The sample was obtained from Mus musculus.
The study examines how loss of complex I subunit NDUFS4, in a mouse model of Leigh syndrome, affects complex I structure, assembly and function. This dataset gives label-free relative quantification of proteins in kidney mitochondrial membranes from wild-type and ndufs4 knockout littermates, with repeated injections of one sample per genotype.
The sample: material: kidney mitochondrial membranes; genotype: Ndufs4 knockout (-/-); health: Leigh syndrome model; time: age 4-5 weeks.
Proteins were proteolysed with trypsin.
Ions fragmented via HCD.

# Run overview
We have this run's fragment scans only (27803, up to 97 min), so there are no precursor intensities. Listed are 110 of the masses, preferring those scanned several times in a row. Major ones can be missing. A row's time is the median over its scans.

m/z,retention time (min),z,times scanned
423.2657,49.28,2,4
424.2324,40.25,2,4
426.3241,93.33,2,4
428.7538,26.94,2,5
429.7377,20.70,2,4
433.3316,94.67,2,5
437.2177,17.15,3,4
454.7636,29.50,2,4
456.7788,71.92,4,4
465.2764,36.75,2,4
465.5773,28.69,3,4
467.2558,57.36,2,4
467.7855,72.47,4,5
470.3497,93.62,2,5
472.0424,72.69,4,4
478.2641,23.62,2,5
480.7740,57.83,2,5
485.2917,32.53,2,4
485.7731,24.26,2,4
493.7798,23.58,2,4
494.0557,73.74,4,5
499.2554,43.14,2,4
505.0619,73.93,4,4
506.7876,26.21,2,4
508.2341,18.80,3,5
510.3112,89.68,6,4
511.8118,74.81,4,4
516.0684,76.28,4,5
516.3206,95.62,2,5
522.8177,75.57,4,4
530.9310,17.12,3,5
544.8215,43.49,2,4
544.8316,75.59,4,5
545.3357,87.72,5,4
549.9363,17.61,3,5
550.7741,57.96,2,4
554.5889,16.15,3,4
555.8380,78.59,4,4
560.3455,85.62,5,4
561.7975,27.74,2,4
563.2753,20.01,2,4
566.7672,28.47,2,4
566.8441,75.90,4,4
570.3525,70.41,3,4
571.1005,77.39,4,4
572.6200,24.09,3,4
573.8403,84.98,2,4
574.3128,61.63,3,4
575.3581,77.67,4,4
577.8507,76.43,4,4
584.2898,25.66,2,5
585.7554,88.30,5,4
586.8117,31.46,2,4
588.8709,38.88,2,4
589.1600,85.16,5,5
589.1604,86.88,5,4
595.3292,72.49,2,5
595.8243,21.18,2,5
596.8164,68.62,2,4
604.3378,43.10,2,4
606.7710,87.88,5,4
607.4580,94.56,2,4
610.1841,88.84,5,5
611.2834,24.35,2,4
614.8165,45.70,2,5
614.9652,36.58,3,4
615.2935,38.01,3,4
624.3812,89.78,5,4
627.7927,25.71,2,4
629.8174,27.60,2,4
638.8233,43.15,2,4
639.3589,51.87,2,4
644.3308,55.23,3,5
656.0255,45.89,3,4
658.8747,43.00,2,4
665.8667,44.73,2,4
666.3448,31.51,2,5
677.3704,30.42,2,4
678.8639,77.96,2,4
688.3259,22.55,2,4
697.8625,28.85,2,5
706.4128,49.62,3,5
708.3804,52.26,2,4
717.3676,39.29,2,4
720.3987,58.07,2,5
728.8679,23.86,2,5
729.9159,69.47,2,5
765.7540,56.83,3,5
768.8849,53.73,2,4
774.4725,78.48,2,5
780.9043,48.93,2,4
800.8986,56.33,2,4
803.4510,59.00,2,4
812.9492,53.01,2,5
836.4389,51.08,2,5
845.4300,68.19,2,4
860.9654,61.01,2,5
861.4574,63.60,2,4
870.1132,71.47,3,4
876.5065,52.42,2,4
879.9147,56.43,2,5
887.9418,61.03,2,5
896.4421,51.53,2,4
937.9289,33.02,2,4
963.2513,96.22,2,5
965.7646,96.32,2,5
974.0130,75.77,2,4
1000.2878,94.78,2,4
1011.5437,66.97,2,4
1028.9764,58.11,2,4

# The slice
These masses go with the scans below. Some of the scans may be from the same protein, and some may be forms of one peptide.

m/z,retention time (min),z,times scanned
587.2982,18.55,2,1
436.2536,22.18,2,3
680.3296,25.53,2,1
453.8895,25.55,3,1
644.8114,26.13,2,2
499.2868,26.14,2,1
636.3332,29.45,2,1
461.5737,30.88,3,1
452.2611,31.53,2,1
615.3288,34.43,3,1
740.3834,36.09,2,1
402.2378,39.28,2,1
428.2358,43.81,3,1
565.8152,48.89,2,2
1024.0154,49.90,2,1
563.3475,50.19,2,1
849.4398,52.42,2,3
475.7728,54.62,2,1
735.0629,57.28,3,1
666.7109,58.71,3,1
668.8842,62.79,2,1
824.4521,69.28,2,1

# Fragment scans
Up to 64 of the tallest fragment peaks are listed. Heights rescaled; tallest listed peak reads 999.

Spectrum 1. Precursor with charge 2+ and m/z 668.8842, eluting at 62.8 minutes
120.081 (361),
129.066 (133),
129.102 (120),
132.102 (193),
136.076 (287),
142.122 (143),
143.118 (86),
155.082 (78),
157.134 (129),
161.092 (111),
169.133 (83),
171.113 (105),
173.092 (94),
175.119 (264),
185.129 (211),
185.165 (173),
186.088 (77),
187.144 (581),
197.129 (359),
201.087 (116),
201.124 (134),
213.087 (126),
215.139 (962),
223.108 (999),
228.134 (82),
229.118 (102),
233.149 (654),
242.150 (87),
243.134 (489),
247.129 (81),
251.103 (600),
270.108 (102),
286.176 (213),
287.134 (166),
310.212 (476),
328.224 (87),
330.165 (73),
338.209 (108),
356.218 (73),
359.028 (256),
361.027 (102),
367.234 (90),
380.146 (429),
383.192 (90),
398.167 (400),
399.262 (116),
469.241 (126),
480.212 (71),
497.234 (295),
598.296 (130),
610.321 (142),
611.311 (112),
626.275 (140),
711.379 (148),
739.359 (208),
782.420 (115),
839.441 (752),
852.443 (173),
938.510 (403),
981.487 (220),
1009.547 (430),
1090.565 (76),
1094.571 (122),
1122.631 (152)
Explained peaks: 175.119 y1 | 598.296 y4 | 711.379 y5 | 782.420 y6 | 839.441 y7 | 938.510 y8 | 1009.547 y9 | 1122.631 y10 | 215.139 b2 | 328.224 b3 | 399.262 b4 | 287.134 y2-NH3 | 197.129 b2-H2O | 310.212 b3-H2O | 187.144 a2 | 228.134 int. AVG | 242.150 int. GAL | 286.176 int. TIA | 120.081 Imm-F
Candidates, best first:
#1 LTIAVGALFFER (secure)
Protein: Cytochrome b-c1 complex subunit 9 (Uqcr10, Q8R1I1)

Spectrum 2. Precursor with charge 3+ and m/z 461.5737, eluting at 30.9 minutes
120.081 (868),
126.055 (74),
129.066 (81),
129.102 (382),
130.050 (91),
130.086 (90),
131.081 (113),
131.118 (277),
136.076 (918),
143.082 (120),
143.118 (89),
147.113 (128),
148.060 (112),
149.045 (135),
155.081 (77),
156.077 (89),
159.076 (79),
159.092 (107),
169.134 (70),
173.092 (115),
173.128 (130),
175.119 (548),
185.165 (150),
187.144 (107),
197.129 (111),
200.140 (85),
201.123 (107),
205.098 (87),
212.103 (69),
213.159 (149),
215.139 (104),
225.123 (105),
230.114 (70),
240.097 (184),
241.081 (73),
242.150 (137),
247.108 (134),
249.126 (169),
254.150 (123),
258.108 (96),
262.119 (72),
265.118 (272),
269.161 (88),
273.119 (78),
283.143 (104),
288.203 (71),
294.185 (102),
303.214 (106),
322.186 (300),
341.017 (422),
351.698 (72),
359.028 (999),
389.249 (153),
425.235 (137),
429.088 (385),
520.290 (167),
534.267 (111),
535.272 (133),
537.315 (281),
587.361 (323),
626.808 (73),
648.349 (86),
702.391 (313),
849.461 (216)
Explained peaks: 175.119 y1 | 303.214 y2 | 587.361 y5 | 294.185 y5^2 | 702.391 y6 | 351.698 y6^2 | 849.461 y7 | 425.235 y7^2 | 242.150 b2 | 200.140 y3-NH3^2 | 225.123 b2-NH3 | 120.081 Imm-F | 136.076 Imm-Y
Candidates, best first:
#1 LQEYFDGNLKR (secure)
Protein: Protein disulfide-isomerase A3 (Pdia3, P27773)

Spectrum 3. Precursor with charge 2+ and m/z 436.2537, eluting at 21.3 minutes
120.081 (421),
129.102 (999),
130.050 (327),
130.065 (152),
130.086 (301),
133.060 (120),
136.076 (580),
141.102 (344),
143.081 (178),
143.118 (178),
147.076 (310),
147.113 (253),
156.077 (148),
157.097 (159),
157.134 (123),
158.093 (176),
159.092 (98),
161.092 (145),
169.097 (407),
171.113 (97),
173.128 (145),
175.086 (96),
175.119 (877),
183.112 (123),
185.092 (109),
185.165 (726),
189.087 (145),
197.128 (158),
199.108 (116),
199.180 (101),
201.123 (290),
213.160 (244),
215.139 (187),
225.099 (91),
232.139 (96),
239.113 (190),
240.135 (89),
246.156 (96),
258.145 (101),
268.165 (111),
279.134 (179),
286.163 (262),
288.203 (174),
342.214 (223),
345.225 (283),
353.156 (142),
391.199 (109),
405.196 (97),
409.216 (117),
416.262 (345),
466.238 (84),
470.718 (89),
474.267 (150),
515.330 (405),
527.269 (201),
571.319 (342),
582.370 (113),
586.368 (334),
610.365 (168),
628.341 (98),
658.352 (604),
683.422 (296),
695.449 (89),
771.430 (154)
Explained peaks: 175.119 y1 | 232.139 y2 | 345.225 y3 | 416.262 y4 | 515.330 y5 | 586.368 y6 | 683.422 y7 | 342.214 y7^2 | 189.087 b2 | 158.093 y1-NH3 | 161.092 a2 | 258.145 a3 | 268.165 int. PAV
Candidates, best first:
#1 STPAVALGR (secure)
Protein: Enoyl-CoA hydratase domain-containing protein 3, mitochondrial (Echdc3, Q9D7J9)

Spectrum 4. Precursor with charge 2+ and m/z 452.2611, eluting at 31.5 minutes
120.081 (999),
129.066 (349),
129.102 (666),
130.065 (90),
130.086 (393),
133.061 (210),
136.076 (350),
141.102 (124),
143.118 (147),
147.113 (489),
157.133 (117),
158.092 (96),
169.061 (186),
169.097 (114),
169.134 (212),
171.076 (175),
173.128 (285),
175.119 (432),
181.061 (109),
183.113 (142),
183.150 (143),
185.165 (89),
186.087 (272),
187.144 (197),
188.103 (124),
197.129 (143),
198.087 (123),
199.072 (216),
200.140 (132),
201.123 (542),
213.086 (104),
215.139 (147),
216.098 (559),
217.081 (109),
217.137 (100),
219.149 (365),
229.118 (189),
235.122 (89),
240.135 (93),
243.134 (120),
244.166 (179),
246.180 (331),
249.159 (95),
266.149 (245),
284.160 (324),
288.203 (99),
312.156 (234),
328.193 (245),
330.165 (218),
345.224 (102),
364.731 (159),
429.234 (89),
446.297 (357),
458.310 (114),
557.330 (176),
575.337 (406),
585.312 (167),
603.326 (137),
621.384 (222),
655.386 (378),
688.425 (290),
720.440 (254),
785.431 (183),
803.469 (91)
Explained peaks: 147.113 y1 | 246.180 y2 | 446.297 y4 | 575.337 y5 | 688.425 y6 | 216.098 b2 | 129.102 y1-H2O | 130.086 y1-NH3 | 215.139 y4-NH3^2 | 557.330 y5-H2O | 785.431 y7-NH3 | 198.087 b2-H2O | 199.072 b2-NH3 | 312.156 b3-NH3 | 188.103 a2 | 330.165 int. IES | 429.234 int. ESLV
Candidates, best first:
#1 TNIESLVK (secure)
Protein: Protein disulfide-isomerase A3 (Pdia3, P27773)

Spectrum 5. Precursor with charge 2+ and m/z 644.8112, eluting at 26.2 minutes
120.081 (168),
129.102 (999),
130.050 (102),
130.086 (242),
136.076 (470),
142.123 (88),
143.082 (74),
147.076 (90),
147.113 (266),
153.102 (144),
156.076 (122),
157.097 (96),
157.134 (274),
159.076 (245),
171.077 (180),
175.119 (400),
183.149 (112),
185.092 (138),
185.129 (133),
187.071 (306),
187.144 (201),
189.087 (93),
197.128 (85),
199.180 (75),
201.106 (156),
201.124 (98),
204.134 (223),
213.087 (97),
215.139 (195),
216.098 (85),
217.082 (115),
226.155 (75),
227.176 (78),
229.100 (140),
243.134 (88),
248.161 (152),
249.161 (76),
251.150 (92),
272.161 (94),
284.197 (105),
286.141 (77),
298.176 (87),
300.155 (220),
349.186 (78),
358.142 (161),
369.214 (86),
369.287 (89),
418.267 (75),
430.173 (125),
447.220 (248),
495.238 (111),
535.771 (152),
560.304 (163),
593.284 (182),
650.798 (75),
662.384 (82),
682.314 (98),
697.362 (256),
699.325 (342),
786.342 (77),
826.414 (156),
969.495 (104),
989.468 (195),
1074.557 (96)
Explained peaks: 147.113 y1 | 204.134 y2 | 447.220 y4 | 560.304 y5 | 697.362 y6 | 349.186 y6^2 | 989.468 y8 | 495.238 y8^2 | 187.071 b2 | 300.155 b3 | 129.102 y1-H2O | 130.086 y1-NH3 | 159.076 a2 | 272.161 a3 | 430.173 int. YEH | 136.076 Imm-Y
Candidates, best first:
#1 DAIYEHINEGK (secure)
Protein: Cytochrome b-c1 complex subunit 9 (Uqcr10, Q8R1I1)

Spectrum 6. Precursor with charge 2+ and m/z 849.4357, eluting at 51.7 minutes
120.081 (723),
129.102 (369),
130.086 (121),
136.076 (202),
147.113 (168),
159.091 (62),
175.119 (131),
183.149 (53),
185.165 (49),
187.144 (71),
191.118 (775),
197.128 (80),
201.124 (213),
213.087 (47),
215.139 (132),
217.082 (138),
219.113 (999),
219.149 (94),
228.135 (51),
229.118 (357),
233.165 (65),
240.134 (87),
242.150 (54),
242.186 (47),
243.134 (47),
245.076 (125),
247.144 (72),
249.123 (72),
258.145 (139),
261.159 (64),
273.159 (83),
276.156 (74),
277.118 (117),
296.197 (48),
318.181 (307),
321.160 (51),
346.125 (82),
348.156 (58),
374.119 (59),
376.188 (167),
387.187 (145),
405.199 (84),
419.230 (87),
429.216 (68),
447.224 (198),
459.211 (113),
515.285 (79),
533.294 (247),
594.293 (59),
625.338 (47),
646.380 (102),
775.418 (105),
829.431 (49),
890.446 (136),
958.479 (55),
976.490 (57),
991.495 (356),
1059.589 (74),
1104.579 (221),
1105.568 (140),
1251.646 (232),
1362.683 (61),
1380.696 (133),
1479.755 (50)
Explained peaks: 147.113 y1 | 276.156 y2 | 405.199 y3 | 533.294 y4 | 646.380 y5 | 775.418 y6 | 890.446 y7 | 991.495 y8 | 1104.579 y9 | 1251.646 y10 | 1380.696 y11 | 1479.755 y12 | 219.113 b2 | 318.181 b3 | 447.224 b4 | 594.293 b5 | 129.102 y1-H2O | 130.086 y1-NH3 | 258.145 y2-H2O | 387.187 y3-H2O | 515.285 y4-H2O | 1362.683 y11-H2O | 429.216 b4-H2O | 191.118 a2 | 419.230 a4 | 187.144 int. LT-CO | 197.128 int. LT-H2O | 201.124 int. VE-CO | 215.139 int. LT | 217.082 int. TD | 219.149 int. FV-CO | 229.118 int. VE | 233.165 int. FL-CO | 242.186 int. IK | 243.134 int. EI | 245.076 int. DE | 247.144 int. FV | 249.123 int. EF-CO | 261.159 int. FL | 277.118 int. EF | 346.125 int. TDE | 376.188 int. FVE | 459.211 int. LTDE | 120.081 Imm-F
Candidates, best first:
#1 AFVEFLTDEIKEEK (secure)
Protein: Complement component 1 Q subcomponent-binding protein, mitochondrial (C1qbp, O35658)

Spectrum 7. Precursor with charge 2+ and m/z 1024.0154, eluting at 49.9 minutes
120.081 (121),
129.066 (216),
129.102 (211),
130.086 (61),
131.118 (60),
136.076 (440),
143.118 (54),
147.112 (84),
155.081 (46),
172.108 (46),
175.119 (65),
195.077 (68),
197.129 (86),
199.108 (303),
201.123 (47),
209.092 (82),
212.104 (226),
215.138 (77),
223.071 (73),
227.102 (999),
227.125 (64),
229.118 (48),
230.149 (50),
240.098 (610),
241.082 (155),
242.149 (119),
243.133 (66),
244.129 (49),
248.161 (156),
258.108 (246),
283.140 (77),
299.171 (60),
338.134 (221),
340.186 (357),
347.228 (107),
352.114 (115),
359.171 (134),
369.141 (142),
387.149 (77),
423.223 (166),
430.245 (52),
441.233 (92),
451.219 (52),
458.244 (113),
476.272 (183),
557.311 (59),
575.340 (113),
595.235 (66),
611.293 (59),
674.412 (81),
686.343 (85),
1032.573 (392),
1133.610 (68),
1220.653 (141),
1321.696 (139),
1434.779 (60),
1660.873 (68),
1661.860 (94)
Explained peaks: 147.112 y1 | 248.161 y2 | 347.228 y3 | 476.272 y4 | 575.340 y5 | 674.412 y6 | 1032.573 y9 | 1133.610 y10 | 1220.653 y11 | 1321.696 y12 | 1434.779 y13 | 1660.873 y15 | 258.108 b2 | 387.149 b3 | 129.102 y1-H2O | 130.086 y1-NH3 | 230.149 y2-H2O | 240.098 b2-H2O | 241.082 b2-NH3 | 369.141 b3-H2O | 595.235 b5-H2O | 340.186 int. PEL | 359.171 int. PNF | 441.233 int. PELT | 557.311 int. PNFVV | 120.081 Imm-F
Candidates, best first:
#1 EQEPELTSTPNFVVEVTK (secure)
Protein: a variant or close relative of Complement component 1 Q subcomponent-binding protein, mitochondrial (C1qbp, O35658)

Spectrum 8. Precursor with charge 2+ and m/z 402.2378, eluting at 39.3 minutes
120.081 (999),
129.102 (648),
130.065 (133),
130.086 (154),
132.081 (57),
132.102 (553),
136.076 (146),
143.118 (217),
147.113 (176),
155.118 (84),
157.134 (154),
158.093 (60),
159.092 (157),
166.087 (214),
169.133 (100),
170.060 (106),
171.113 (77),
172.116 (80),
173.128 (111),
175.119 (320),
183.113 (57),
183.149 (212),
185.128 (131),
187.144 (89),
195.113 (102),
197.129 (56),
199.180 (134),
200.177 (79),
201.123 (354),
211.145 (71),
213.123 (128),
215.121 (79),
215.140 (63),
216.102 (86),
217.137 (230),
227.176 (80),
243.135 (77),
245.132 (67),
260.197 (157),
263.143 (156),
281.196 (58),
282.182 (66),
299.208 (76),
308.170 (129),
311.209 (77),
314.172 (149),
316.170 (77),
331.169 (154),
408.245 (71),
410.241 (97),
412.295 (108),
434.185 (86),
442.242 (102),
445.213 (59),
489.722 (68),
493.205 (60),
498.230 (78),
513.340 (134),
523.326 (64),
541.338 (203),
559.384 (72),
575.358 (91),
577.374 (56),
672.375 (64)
Explained peaks: 132.102 y1 | 263.143 y2 | 299.208 b3 | 412.295 b4 | 541.338 b5 | 672.375 b6 | 245.132 y2-H2O | 211.145 b2-NH3 | 281.196 b3-H2O | 282.182 b3-NH3 | 523.326 b5-H2O | 200.177 a2 | 513.340 a5
Candidates, best first:
#1 KVALEML (probable)
Protein: Enoyl-CoA hydratase domain-containing protein 3, mitochondrial (Echdc3, Q9D7J9)

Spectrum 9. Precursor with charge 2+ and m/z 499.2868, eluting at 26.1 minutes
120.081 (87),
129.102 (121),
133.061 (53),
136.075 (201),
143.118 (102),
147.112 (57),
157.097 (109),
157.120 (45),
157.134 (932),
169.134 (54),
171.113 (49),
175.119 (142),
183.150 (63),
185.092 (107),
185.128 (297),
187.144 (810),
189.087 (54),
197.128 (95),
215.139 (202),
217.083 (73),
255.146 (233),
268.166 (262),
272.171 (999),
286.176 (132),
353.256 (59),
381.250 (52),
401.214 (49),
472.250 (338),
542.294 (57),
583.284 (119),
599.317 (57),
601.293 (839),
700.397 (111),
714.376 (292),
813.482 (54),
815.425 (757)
Explained peaks: 175.119 y1 | 272.171 y2 | 401.214 y3 | 700.397 y6 | 813.482 y7 | 185.092 b2 | 255.146 y2-NH3 | 157.097 a2
Candidates, best first:
#1 SPIVTVEPR (secure)
Protein: Ankyrin-3 (Ank3, G5E8K5) (or a close relative)

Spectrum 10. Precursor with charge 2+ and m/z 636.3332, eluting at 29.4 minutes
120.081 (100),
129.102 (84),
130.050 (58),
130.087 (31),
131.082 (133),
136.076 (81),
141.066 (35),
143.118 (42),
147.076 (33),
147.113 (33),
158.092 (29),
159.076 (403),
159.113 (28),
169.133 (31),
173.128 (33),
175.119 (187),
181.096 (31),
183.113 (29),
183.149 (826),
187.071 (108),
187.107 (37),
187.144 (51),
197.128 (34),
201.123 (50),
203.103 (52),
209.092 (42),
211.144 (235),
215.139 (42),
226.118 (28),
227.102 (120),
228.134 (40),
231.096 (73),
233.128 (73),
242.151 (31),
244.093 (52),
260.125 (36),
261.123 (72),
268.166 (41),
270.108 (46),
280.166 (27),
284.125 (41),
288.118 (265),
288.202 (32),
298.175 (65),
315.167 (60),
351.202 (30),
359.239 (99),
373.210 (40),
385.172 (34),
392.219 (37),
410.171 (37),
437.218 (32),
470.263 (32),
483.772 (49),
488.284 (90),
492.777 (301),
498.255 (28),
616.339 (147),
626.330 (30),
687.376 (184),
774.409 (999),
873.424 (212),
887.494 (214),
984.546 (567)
Explained peaks: 175.119 y1 | 288.202 y2 | 359.239 y3 | 488.284 y4 | 616.339 y5 | 687.376 y6 | 774.409 y7 | 887.494 y8 | 984.546 y9 | 492.777 y9^2 | 159.076 b2 | 288.118 b3 | 385.172 b4 | 498.255 b5 | 158.092 y1-NH3 | 483.772 y9-H2O^2 | 141.066 b2-H2O | 270.108 b3-H2O | 131.082 a2 | 260.125 a3 | 470.263 a5 | 173.128 int. IS-CO | 183.113 int. IS-H2O | 183.149 int. PI-CO | 187.071 int. GE | 201.123 int. IS | 209.092 int. EP-H2O | 211.144 int. PI | 227.102 int. EP | 280.166 int. PIS-H2O | 284.125 int. GEP | 298.175 int. PIS
Candidates, best first:
#1 TGEPISAQEALR (secure)
Protein: Enoyl-CoA hydratase domain-containing protein 3, mitochondrial (Echdc3, Q9D7J9)

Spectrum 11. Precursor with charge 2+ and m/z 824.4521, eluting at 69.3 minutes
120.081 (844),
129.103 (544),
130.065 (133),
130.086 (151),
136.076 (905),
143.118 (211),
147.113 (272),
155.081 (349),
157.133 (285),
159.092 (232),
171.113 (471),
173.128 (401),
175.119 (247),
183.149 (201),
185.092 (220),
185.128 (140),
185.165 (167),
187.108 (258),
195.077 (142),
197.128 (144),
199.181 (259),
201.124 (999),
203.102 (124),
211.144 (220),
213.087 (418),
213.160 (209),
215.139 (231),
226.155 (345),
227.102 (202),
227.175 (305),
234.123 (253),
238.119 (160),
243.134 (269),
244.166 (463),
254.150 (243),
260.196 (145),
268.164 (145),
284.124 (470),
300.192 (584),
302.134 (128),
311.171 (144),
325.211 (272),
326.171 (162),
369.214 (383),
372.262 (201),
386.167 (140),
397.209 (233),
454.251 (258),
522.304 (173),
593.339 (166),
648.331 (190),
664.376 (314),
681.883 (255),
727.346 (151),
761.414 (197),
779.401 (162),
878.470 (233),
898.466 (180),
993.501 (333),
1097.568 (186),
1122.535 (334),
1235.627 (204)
Explained peaks: 175.119 y1 | 522.304 y4 | 593.339 y5 | 664.376 y6 | 779.401 y7 | 878.470 y8 | 993.501 y9 | 1122.535 y10 | 1235.627 y11 | 201.124 b2 | 300.192 b3 | 173.128 a2 | 120.081 Imm-F
Candidates, best first:
#1 SLVLLEDVDAAFLSR (secure)
Protein: Mitochondrial chaperone BCS1 (Bcs1l, Q9CZP5)

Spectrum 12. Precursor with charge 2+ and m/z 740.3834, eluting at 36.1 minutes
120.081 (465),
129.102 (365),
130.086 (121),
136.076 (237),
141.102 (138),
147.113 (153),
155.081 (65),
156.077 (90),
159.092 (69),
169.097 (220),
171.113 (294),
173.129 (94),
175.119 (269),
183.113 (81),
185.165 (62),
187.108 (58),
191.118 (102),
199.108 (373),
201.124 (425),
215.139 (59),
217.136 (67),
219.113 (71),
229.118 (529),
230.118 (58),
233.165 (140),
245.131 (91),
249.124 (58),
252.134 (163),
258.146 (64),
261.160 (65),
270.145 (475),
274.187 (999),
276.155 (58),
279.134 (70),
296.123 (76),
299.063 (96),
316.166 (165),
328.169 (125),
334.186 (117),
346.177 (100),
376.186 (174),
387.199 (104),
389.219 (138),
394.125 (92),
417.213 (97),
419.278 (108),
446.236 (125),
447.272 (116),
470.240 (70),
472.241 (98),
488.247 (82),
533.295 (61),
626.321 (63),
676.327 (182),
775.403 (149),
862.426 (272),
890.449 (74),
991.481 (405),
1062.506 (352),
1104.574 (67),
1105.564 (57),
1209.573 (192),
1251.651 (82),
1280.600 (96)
Compared with scan 6, the neutral mass is about 218.10 Da lighter. The peaks in common include that scan's y1, y2, y4, y7, y8, y9 and y10. Moved by the same mass: that scan's b4 to 229.118 (b2 here), b5 to 376.186 (b3 here).
Explained peaks: 147.113 y1 | 276.155 y2 | 533.295 y4 | 890.449 y7 | 991.481 y8 | 1104.574 y9 | 1251.651 y10 | 626.321 y10^2 | 229.118 b2 | 376.186 b3 | 129.102 y1-H2O | 130.086 y1-NH3 | 258.146 y2-H2O | 201.124 a2 | 120.081 Imm-F
Candidates, best first:
#1 VEFLTDEIKEEK (secure)
Protein: Complement component 1 Q subcomponent-binding protein, mitochondrial (C1qbp, O35658)

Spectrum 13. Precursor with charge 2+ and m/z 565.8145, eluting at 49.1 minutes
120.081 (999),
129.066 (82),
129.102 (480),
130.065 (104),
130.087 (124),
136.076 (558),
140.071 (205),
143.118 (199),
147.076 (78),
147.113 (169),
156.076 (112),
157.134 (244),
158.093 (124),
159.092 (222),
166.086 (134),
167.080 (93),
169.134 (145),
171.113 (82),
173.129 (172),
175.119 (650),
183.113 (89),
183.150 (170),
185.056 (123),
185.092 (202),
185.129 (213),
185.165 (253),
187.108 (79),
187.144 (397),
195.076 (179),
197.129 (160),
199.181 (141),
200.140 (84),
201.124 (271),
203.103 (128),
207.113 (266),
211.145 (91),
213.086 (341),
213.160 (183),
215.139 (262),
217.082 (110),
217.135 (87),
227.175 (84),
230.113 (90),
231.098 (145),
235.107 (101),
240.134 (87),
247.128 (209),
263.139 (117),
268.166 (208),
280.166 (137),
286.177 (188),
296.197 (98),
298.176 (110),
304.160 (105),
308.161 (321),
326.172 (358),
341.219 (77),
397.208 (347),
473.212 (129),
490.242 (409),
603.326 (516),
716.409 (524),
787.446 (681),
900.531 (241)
Explained peaks: 175.119 y1 | 304.160 y2 | 490.242 y3 | 603.326 y4 | 716.409 y5 | 787.446 y6 | 900.531 y7 | 231.098 b2 | 158.093 y1-NH3 | 473.212 y3-NH3 | 213.086 b2-H2O | 326.172 b3-H2O | 397.208 b4-H2O | 203.103 a2 | 268.166 int. TIA-H2O | 286.177 int. TIA | 159.092 Imm-W
Candidates, best first:
#1 ETIALIWER (secure)
Protein: Acetyl-coenzyme A synthetase 2-like, mitochondrial (Acss1, Q99NB1)

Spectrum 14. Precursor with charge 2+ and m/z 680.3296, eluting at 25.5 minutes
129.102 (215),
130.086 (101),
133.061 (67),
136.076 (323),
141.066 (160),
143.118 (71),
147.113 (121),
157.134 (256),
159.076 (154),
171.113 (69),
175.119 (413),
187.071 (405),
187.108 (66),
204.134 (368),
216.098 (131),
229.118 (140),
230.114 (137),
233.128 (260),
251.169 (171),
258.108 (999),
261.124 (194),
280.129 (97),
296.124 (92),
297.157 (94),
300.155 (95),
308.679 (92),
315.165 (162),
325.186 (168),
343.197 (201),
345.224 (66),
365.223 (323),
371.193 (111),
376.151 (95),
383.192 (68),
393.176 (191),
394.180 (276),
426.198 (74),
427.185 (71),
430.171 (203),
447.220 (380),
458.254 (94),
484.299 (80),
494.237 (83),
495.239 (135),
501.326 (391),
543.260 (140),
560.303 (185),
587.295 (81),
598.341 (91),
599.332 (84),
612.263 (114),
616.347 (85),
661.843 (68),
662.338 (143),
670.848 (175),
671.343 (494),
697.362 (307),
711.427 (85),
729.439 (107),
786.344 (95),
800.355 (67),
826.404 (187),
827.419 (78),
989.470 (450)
Relative to scan 5, the neutral mass is about 71.04 Da heavier. Shared peaks include scan 5's y1, y2, y4, y5, y6, y8 and y8^2. Moved by the same mass: scan 5's b2 to 258.108 (b3 here), b3 to 371.193 (b4 here).
Explained peaks: 147.113 y1 | 204.134 y2 | 447.220 y4 | 560.303 y5 | 697.362 y6 | 826.404 y7 | 989.470 y8 | 495.239 y8^2 | 587.295 y10^2 | 187.071 b2 | 258.108 b3 | 371.193 b4 | 800.355 b7 | 129.102 y1-H2O | 130.086 y1-NH3 | 187.108 y2-NH3 | 315.165 y3-H2O | 159.076 a2 | 230.114 a3 | 343.197 a4 | 300.155 int. DAI | 430.171 int. YEH | 494.237 int. EHIN | 543.260 int. IYEH | 136.076 Imm-Y
Candidates, best first:
#1 ADAIYEHINEGK (secure)
Protein: Cytochrome b-c1 complex subunit 9 (Uqcr10, Q8R1I1)

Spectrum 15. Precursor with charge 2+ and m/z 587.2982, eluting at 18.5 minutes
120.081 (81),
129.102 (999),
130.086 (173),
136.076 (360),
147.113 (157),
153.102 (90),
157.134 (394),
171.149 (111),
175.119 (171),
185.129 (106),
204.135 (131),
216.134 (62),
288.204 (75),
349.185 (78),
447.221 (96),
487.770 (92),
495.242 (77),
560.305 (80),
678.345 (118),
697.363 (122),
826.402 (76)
Relative to scan 5, this peptide measures about 115.03 Da lighter. The peaks in common include scan 5's y1, y2, y4, y5, y6, y6^2 and y8^2. Moved by the same mass: that scan's b3 to 185.129 (b2 here).
Explained peaks: 147.113 y1 | 204.135 y2 | 447.221 y4 | 560.305 y5 | 697.363 y6 | 349.185 y6^2 | 826.402 y7 | 495.242 y8^2 | 185.129 b2 | 129.102 y1-H2O | 130.086 y1-NH3 | 157.134 a2 | 136.076 Imm-Y
Candidates, best first:
#1 AIYEHINEGK (secure)
Protein: Cytochrome b-c1 complex subunit 9 (Uqcr10, Q8R1I1)

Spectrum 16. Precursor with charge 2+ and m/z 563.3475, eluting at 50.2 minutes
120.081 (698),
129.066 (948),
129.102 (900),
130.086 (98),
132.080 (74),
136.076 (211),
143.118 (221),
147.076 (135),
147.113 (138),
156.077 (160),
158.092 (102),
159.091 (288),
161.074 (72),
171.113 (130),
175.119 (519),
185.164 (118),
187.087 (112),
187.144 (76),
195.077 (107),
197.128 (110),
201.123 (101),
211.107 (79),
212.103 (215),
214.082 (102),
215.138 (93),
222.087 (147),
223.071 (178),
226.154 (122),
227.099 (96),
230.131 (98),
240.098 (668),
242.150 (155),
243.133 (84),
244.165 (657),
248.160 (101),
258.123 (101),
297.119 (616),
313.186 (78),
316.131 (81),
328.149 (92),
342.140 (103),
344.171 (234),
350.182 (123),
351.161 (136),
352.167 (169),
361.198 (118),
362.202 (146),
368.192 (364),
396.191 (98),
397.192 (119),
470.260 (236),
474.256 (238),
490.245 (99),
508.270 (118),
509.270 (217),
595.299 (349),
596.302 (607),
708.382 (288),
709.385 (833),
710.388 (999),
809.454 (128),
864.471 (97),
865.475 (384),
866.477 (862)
Explained peaks: 147.113 y1 | 248.160 y2 | 474.256 y4 | 171.113 b2 | 242.150 b3 | 313.186 b4 | 129.102 y1-H2O | 130.086 y1-NH3 | 143.118 a2
Candidates, best first:
#1 GLAALLLPETK (favoured)
Protein: Solute carrier family 22 member 12 (Slc22a12, Q8CFZ5), if the peptide is right

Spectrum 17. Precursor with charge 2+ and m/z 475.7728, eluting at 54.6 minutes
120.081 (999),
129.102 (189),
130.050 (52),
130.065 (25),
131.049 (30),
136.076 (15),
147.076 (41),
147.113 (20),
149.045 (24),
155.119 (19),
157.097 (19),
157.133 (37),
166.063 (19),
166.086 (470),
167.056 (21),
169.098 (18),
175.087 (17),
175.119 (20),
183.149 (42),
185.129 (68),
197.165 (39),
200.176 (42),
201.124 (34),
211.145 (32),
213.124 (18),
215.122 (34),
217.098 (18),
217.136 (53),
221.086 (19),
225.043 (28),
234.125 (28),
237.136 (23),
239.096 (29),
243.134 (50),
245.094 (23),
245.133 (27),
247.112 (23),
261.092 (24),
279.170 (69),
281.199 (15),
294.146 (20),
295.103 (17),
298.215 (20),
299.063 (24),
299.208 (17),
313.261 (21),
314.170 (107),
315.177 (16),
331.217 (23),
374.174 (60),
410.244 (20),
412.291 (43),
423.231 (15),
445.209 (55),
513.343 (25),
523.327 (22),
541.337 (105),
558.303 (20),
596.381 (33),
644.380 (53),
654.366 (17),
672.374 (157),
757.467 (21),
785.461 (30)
Against scan 8, the neutral mass is about 147.07 Da heavier. The peaks in common include that scan's b3, b4, b5 and b6. Shifted by that mass: scan 8's y1 to 279.170 (y2 here).
Explained peaks: 166.086 y1 | 279.170 y2 | 299.208 b3 | 412.291 b4 | 541.337 b5 | 672.374 b6 | 785.461 b7 | 211.145 b2-NH3 | 281.199 b3-H2O | 523.327 b5-H2O | 654.366 b6-H2O | 200.176 a2 | 513.343 a5 | 644.380 a6 | 757.467 a7 | 157.133 int. AL-CO | 185.129 int. AL | 217.136 int. ML-CO | 243.134 int. LE | 245.133 int. ML | 261.092 int. EM | 314.170 int. ALE | 374.174 int. LEM | 445.209 int. ALEM | 120.081 Imm-F
Candidates, best first:
#1 KVALEMLF (secure)
Protein: Enoyl-CoA hydratase domain-containing protein 3, mitochondrial (Echdc3, Q9D7J9)

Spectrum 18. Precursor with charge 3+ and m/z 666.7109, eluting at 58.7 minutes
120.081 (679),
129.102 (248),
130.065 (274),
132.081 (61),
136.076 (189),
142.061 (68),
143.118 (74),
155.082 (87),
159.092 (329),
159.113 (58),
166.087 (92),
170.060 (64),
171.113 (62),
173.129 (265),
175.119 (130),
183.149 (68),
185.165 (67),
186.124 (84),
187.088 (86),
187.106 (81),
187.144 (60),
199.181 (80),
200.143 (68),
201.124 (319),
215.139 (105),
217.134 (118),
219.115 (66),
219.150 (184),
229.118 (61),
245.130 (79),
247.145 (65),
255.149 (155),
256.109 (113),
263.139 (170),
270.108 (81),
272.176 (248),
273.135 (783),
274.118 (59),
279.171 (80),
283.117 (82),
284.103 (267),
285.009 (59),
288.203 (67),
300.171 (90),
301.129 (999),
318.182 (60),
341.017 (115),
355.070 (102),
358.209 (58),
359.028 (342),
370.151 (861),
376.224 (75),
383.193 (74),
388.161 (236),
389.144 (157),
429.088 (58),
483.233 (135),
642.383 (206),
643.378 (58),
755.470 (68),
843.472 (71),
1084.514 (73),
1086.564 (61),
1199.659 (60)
Explained peaks: 175.119 y1 | 843.472 y7 | 1086.564 y9 | 1199.659 y10 | 300.171 b2 | 272.176 a2 | 159.092 Imm-W
Candidates, best first:
#1 WLITVGKLDQGLQELQR with an M+1 precursor (favoured)
Protein: Solute carrier family 22 member 12 (Slc22a12, Q8CFZ5), if the peptide is right

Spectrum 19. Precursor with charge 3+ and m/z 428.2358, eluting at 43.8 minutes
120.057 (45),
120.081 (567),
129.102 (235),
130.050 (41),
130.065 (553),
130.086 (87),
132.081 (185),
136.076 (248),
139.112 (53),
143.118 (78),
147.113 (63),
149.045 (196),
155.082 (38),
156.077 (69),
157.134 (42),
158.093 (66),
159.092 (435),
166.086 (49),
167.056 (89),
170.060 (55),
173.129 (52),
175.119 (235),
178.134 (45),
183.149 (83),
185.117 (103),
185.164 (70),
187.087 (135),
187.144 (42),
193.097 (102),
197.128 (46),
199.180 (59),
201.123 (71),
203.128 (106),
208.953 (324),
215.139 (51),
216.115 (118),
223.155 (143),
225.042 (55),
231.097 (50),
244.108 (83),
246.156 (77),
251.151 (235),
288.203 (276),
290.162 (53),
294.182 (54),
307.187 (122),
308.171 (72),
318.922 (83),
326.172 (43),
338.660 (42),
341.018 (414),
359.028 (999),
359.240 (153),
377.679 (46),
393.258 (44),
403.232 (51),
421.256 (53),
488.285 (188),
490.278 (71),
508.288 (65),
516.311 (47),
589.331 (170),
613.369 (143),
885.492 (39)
Explained peaks: 175.119 y1 | 246.156 y2 | 359.240 y3 | 488.285 y4 | 589.331 y5 | 251.151 b2 | 308.171 b3 | 421.256 b4 | 508.288 b5 | 158.093 y1-NH3 | 290.162 b3-H2O | 490.278 b5-H2O | 223.155 a2 | 393.258 a4 | 159.092 Imm-W
Candidates, best first:
#1 HLGLSWTELAR (secure)
Protein: Ankyrin-3 (Ank3, G5E8K5)

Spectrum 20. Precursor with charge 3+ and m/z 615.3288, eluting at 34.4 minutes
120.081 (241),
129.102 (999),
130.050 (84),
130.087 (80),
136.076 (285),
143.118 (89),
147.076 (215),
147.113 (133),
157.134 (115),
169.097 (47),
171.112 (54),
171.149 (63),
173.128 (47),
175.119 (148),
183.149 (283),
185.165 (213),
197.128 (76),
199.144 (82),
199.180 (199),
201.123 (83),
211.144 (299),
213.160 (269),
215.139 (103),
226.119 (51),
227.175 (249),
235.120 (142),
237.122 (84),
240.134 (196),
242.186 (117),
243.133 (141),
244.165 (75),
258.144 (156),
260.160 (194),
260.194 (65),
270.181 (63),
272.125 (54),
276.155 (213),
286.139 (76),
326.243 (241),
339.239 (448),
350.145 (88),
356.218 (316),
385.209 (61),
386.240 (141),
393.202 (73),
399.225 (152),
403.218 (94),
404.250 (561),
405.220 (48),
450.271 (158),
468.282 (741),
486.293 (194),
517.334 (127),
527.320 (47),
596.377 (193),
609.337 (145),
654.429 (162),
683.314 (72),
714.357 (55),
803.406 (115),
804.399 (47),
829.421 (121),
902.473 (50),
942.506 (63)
Explained peaks: 147.113 y1 | 260.194 y2 | 609.337 y5 | 829.421 y7 | 942.506 y8 | 235.120 b2 | 405.220 b4 | 803.406 b8 | 902.473 b9 | 129.102 y1-H2O | 130.087 y1-NH3 | 242.186 y2-H2O | 714.357 b7-H2O | 393.202 b8-H2O^2 | 136.076 Imm-Y
Candidates, best first:
#1 HPAVPETAVIGYPHDIK (probable)
Protein: Acetyl-coenzyme A synthetase 2-like, mitochondrial (Acss1, Q99NB1)

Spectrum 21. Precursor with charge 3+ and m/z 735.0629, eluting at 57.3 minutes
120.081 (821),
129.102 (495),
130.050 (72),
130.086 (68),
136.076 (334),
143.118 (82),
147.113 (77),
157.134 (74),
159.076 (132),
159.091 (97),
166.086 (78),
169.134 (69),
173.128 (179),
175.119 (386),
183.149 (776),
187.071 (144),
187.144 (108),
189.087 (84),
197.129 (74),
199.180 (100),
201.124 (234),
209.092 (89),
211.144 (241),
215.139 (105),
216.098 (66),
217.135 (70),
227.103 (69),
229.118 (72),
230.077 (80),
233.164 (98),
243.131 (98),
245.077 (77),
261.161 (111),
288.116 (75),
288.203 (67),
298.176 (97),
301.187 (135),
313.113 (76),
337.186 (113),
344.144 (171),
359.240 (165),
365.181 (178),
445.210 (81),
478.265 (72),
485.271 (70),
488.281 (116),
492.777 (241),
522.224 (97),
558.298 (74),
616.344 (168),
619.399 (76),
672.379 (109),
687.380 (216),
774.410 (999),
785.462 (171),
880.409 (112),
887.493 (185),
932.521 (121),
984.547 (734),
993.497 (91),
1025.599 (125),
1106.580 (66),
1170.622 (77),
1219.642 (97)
Against scan 10, this peptide measures about 931.52 Da heavier. The peaks in common include that scan's y3, y4, y5, y6, y7, y8, y9 and y9^2. Moved by the same mass: that scan's b3 to 1219.642 (b11 here).
Explained peaks: 175.119 y1 | 288.203 y2 | 359.240 y3 | 488.281 y4 | 616.344 y5 | 687.380 y6 | 774.410 y7 | 887.493 y8 | 984.547 y9 | 492.777 y9^2 | 1170.622 y11 | 672.379 b6 | 785.462 b7 | 932.521 b8 | 1219.642 b11 | 211.144 b2-NH3 | 159.076 int. TG | 173.128 int. IS-CO | 187.071 int. GE | 201.124 int. IS | 209.092 int. EP-H2O | 227.103 int. EP | 233.164 int. LF-CO | 261.161 int. LF | 298.176 int. PIS | 445.210 int. ALEM | 120.081 Imm-F
Candidates, best first:
#1 KVALEMLFTGEPISAQEALR (secure)
Protein: Enoyl-CoA hydratase domain-containing protein 3, mitochondrial (Echdc3, Q9D7J9)

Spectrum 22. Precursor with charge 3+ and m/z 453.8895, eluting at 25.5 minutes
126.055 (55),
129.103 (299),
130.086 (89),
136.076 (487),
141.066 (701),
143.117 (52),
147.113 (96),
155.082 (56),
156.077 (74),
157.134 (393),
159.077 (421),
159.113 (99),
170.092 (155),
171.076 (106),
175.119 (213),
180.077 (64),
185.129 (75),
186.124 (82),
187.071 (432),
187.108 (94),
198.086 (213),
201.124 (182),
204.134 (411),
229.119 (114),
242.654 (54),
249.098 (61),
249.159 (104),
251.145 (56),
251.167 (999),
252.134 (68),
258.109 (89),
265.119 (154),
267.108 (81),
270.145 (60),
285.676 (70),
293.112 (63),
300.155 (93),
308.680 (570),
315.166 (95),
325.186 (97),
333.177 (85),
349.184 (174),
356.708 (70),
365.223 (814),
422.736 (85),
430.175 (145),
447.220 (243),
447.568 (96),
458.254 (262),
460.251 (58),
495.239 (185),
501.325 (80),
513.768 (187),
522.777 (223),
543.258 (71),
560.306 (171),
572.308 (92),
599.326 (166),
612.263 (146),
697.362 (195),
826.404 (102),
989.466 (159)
Same neutral mass as scan 14, in a different charge state and at about the same time. Shared peaks include scan 14's y1, y2, y4, y5, y6, y7, y8 and y8^2.
Explained peaks: 147.113 y1 | 204.134 y2 | 333.177 y3 | 447.220 y4 | 560.306 y5 | 697.362 y6 | 349.184 y6^2 | 826.404 y7 | 989.466 y8 | 495.239 y8^2 | 187.071 b2 | 258.109 b3 | 129.103 y1-H2O | 130.086 y1-NH3 | 186.124 y2-H2O | 187.108 y2-NH3 | 315.166 y3-H2O | 159.077 a2 | 300.155 int. DAI | 430.175 int. YEH | 543.258 int. IYEH | 136.076 Imm-Y
Candidates, best first:
#1 ADAIYEHINEGK (secure)
Protein: Cytochrome b-c1 complex subunit 9 (Uqcr10, Q8R1I1)

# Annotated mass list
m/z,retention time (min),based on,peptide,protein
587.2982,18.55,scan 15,AIYEHINEGK,Uqcr10
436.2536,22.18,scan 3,STPAVALGR,Echdc3
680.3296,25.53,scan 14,ADAIYEHINEGK,Uqcr10
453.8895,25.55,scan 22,ADAIYEHINEGK,Uqcr10
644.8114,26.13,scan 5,DAIYEHINEGK,Uqcr10
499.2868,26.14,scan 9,SPIVTVEPR,Ank3 (or a close relative)
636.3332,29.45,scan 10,TGEPISAQEALR,Echdc3
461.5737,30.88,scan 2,LQEYFDGNLKR,Pdia3
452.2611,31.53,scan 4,TNIESLVK,Pdia3
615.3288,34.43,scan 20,HPAVPETAVIGYPHDIK,Acss1
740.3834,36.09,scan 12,VEFLTDEIKEEK,C1qbp
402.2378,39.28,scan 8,KVALEML,Echdc3
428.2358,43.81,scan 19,HLGLSWTELAR,Ank3
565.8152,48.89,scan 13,ETIALIWER,Acss1
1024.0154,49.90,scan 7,EQEPELTSTPNFVVEVTK,a variant or close relative of C1qbp
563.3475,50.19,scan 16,GLAALLLPETK (uncertain),"Slc22a12, if the peptide is right"
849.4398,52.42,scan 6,AFVEFLTDEIKEEK,C1qbp
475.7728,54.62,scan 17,KVALEMLF,Echdc3
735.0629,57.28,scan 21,KVALEMLFTGEPISAQEALR,Echdc3
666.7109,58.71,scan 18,WLITVGKLDQGLQELQR with an M+1 precursor (uncertain),"Slc22a12, if the peptide is right"
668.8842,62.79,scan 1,LTIAVGALFFER,Uqcr10
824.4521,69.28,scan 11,SLVLLEDVDAAFLSR,Bcs1l

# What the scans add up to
- Scans 1, 5, 14, 15 and 22: 4 peptides of Cytochrome b-c1 complex subunit 9 (Uqcr10, Q8R1I1). These scans cover residues 23-34 and 40-51 of its 64 residues.
- Scans 2 and 4: 2 peptides of Protein disulfide-isomerase A3 (Pdia3, P27773). These scans cover residues 187-194 and 353-363 of its 505 residues.
- Scans 3, 8, 10, 17 and 21: 5 peptides of Enoyl-CoA hydratase domain-containing protein 3, mitochondrial (Echdc3, Q9D7J9). These scans cover residues 184-192 and 197-216 of its 300 residues.
- Scans 6, 7 and 12: 3 peptides of Complement component 1 Q subcomponent-binding protein, mitochondrial (C1qbp, O35658) or of its close relatives.
- Scans 9 and 19: 2 peptides of Ankyrin-3 (Ank3, G5E8K5). These scans cover residues 1201-1209 and 1488-1498 of its 1961 residues. 1 of the peptides could also come from a close relative.
- Scans 13 and 20: 2 peptides of Acetyl-coenzyme A synthetase 2-like, mitochondrial (Acss1, Q99NB1). These scans cover residues 117-125 and 565-581 of its 682 residues.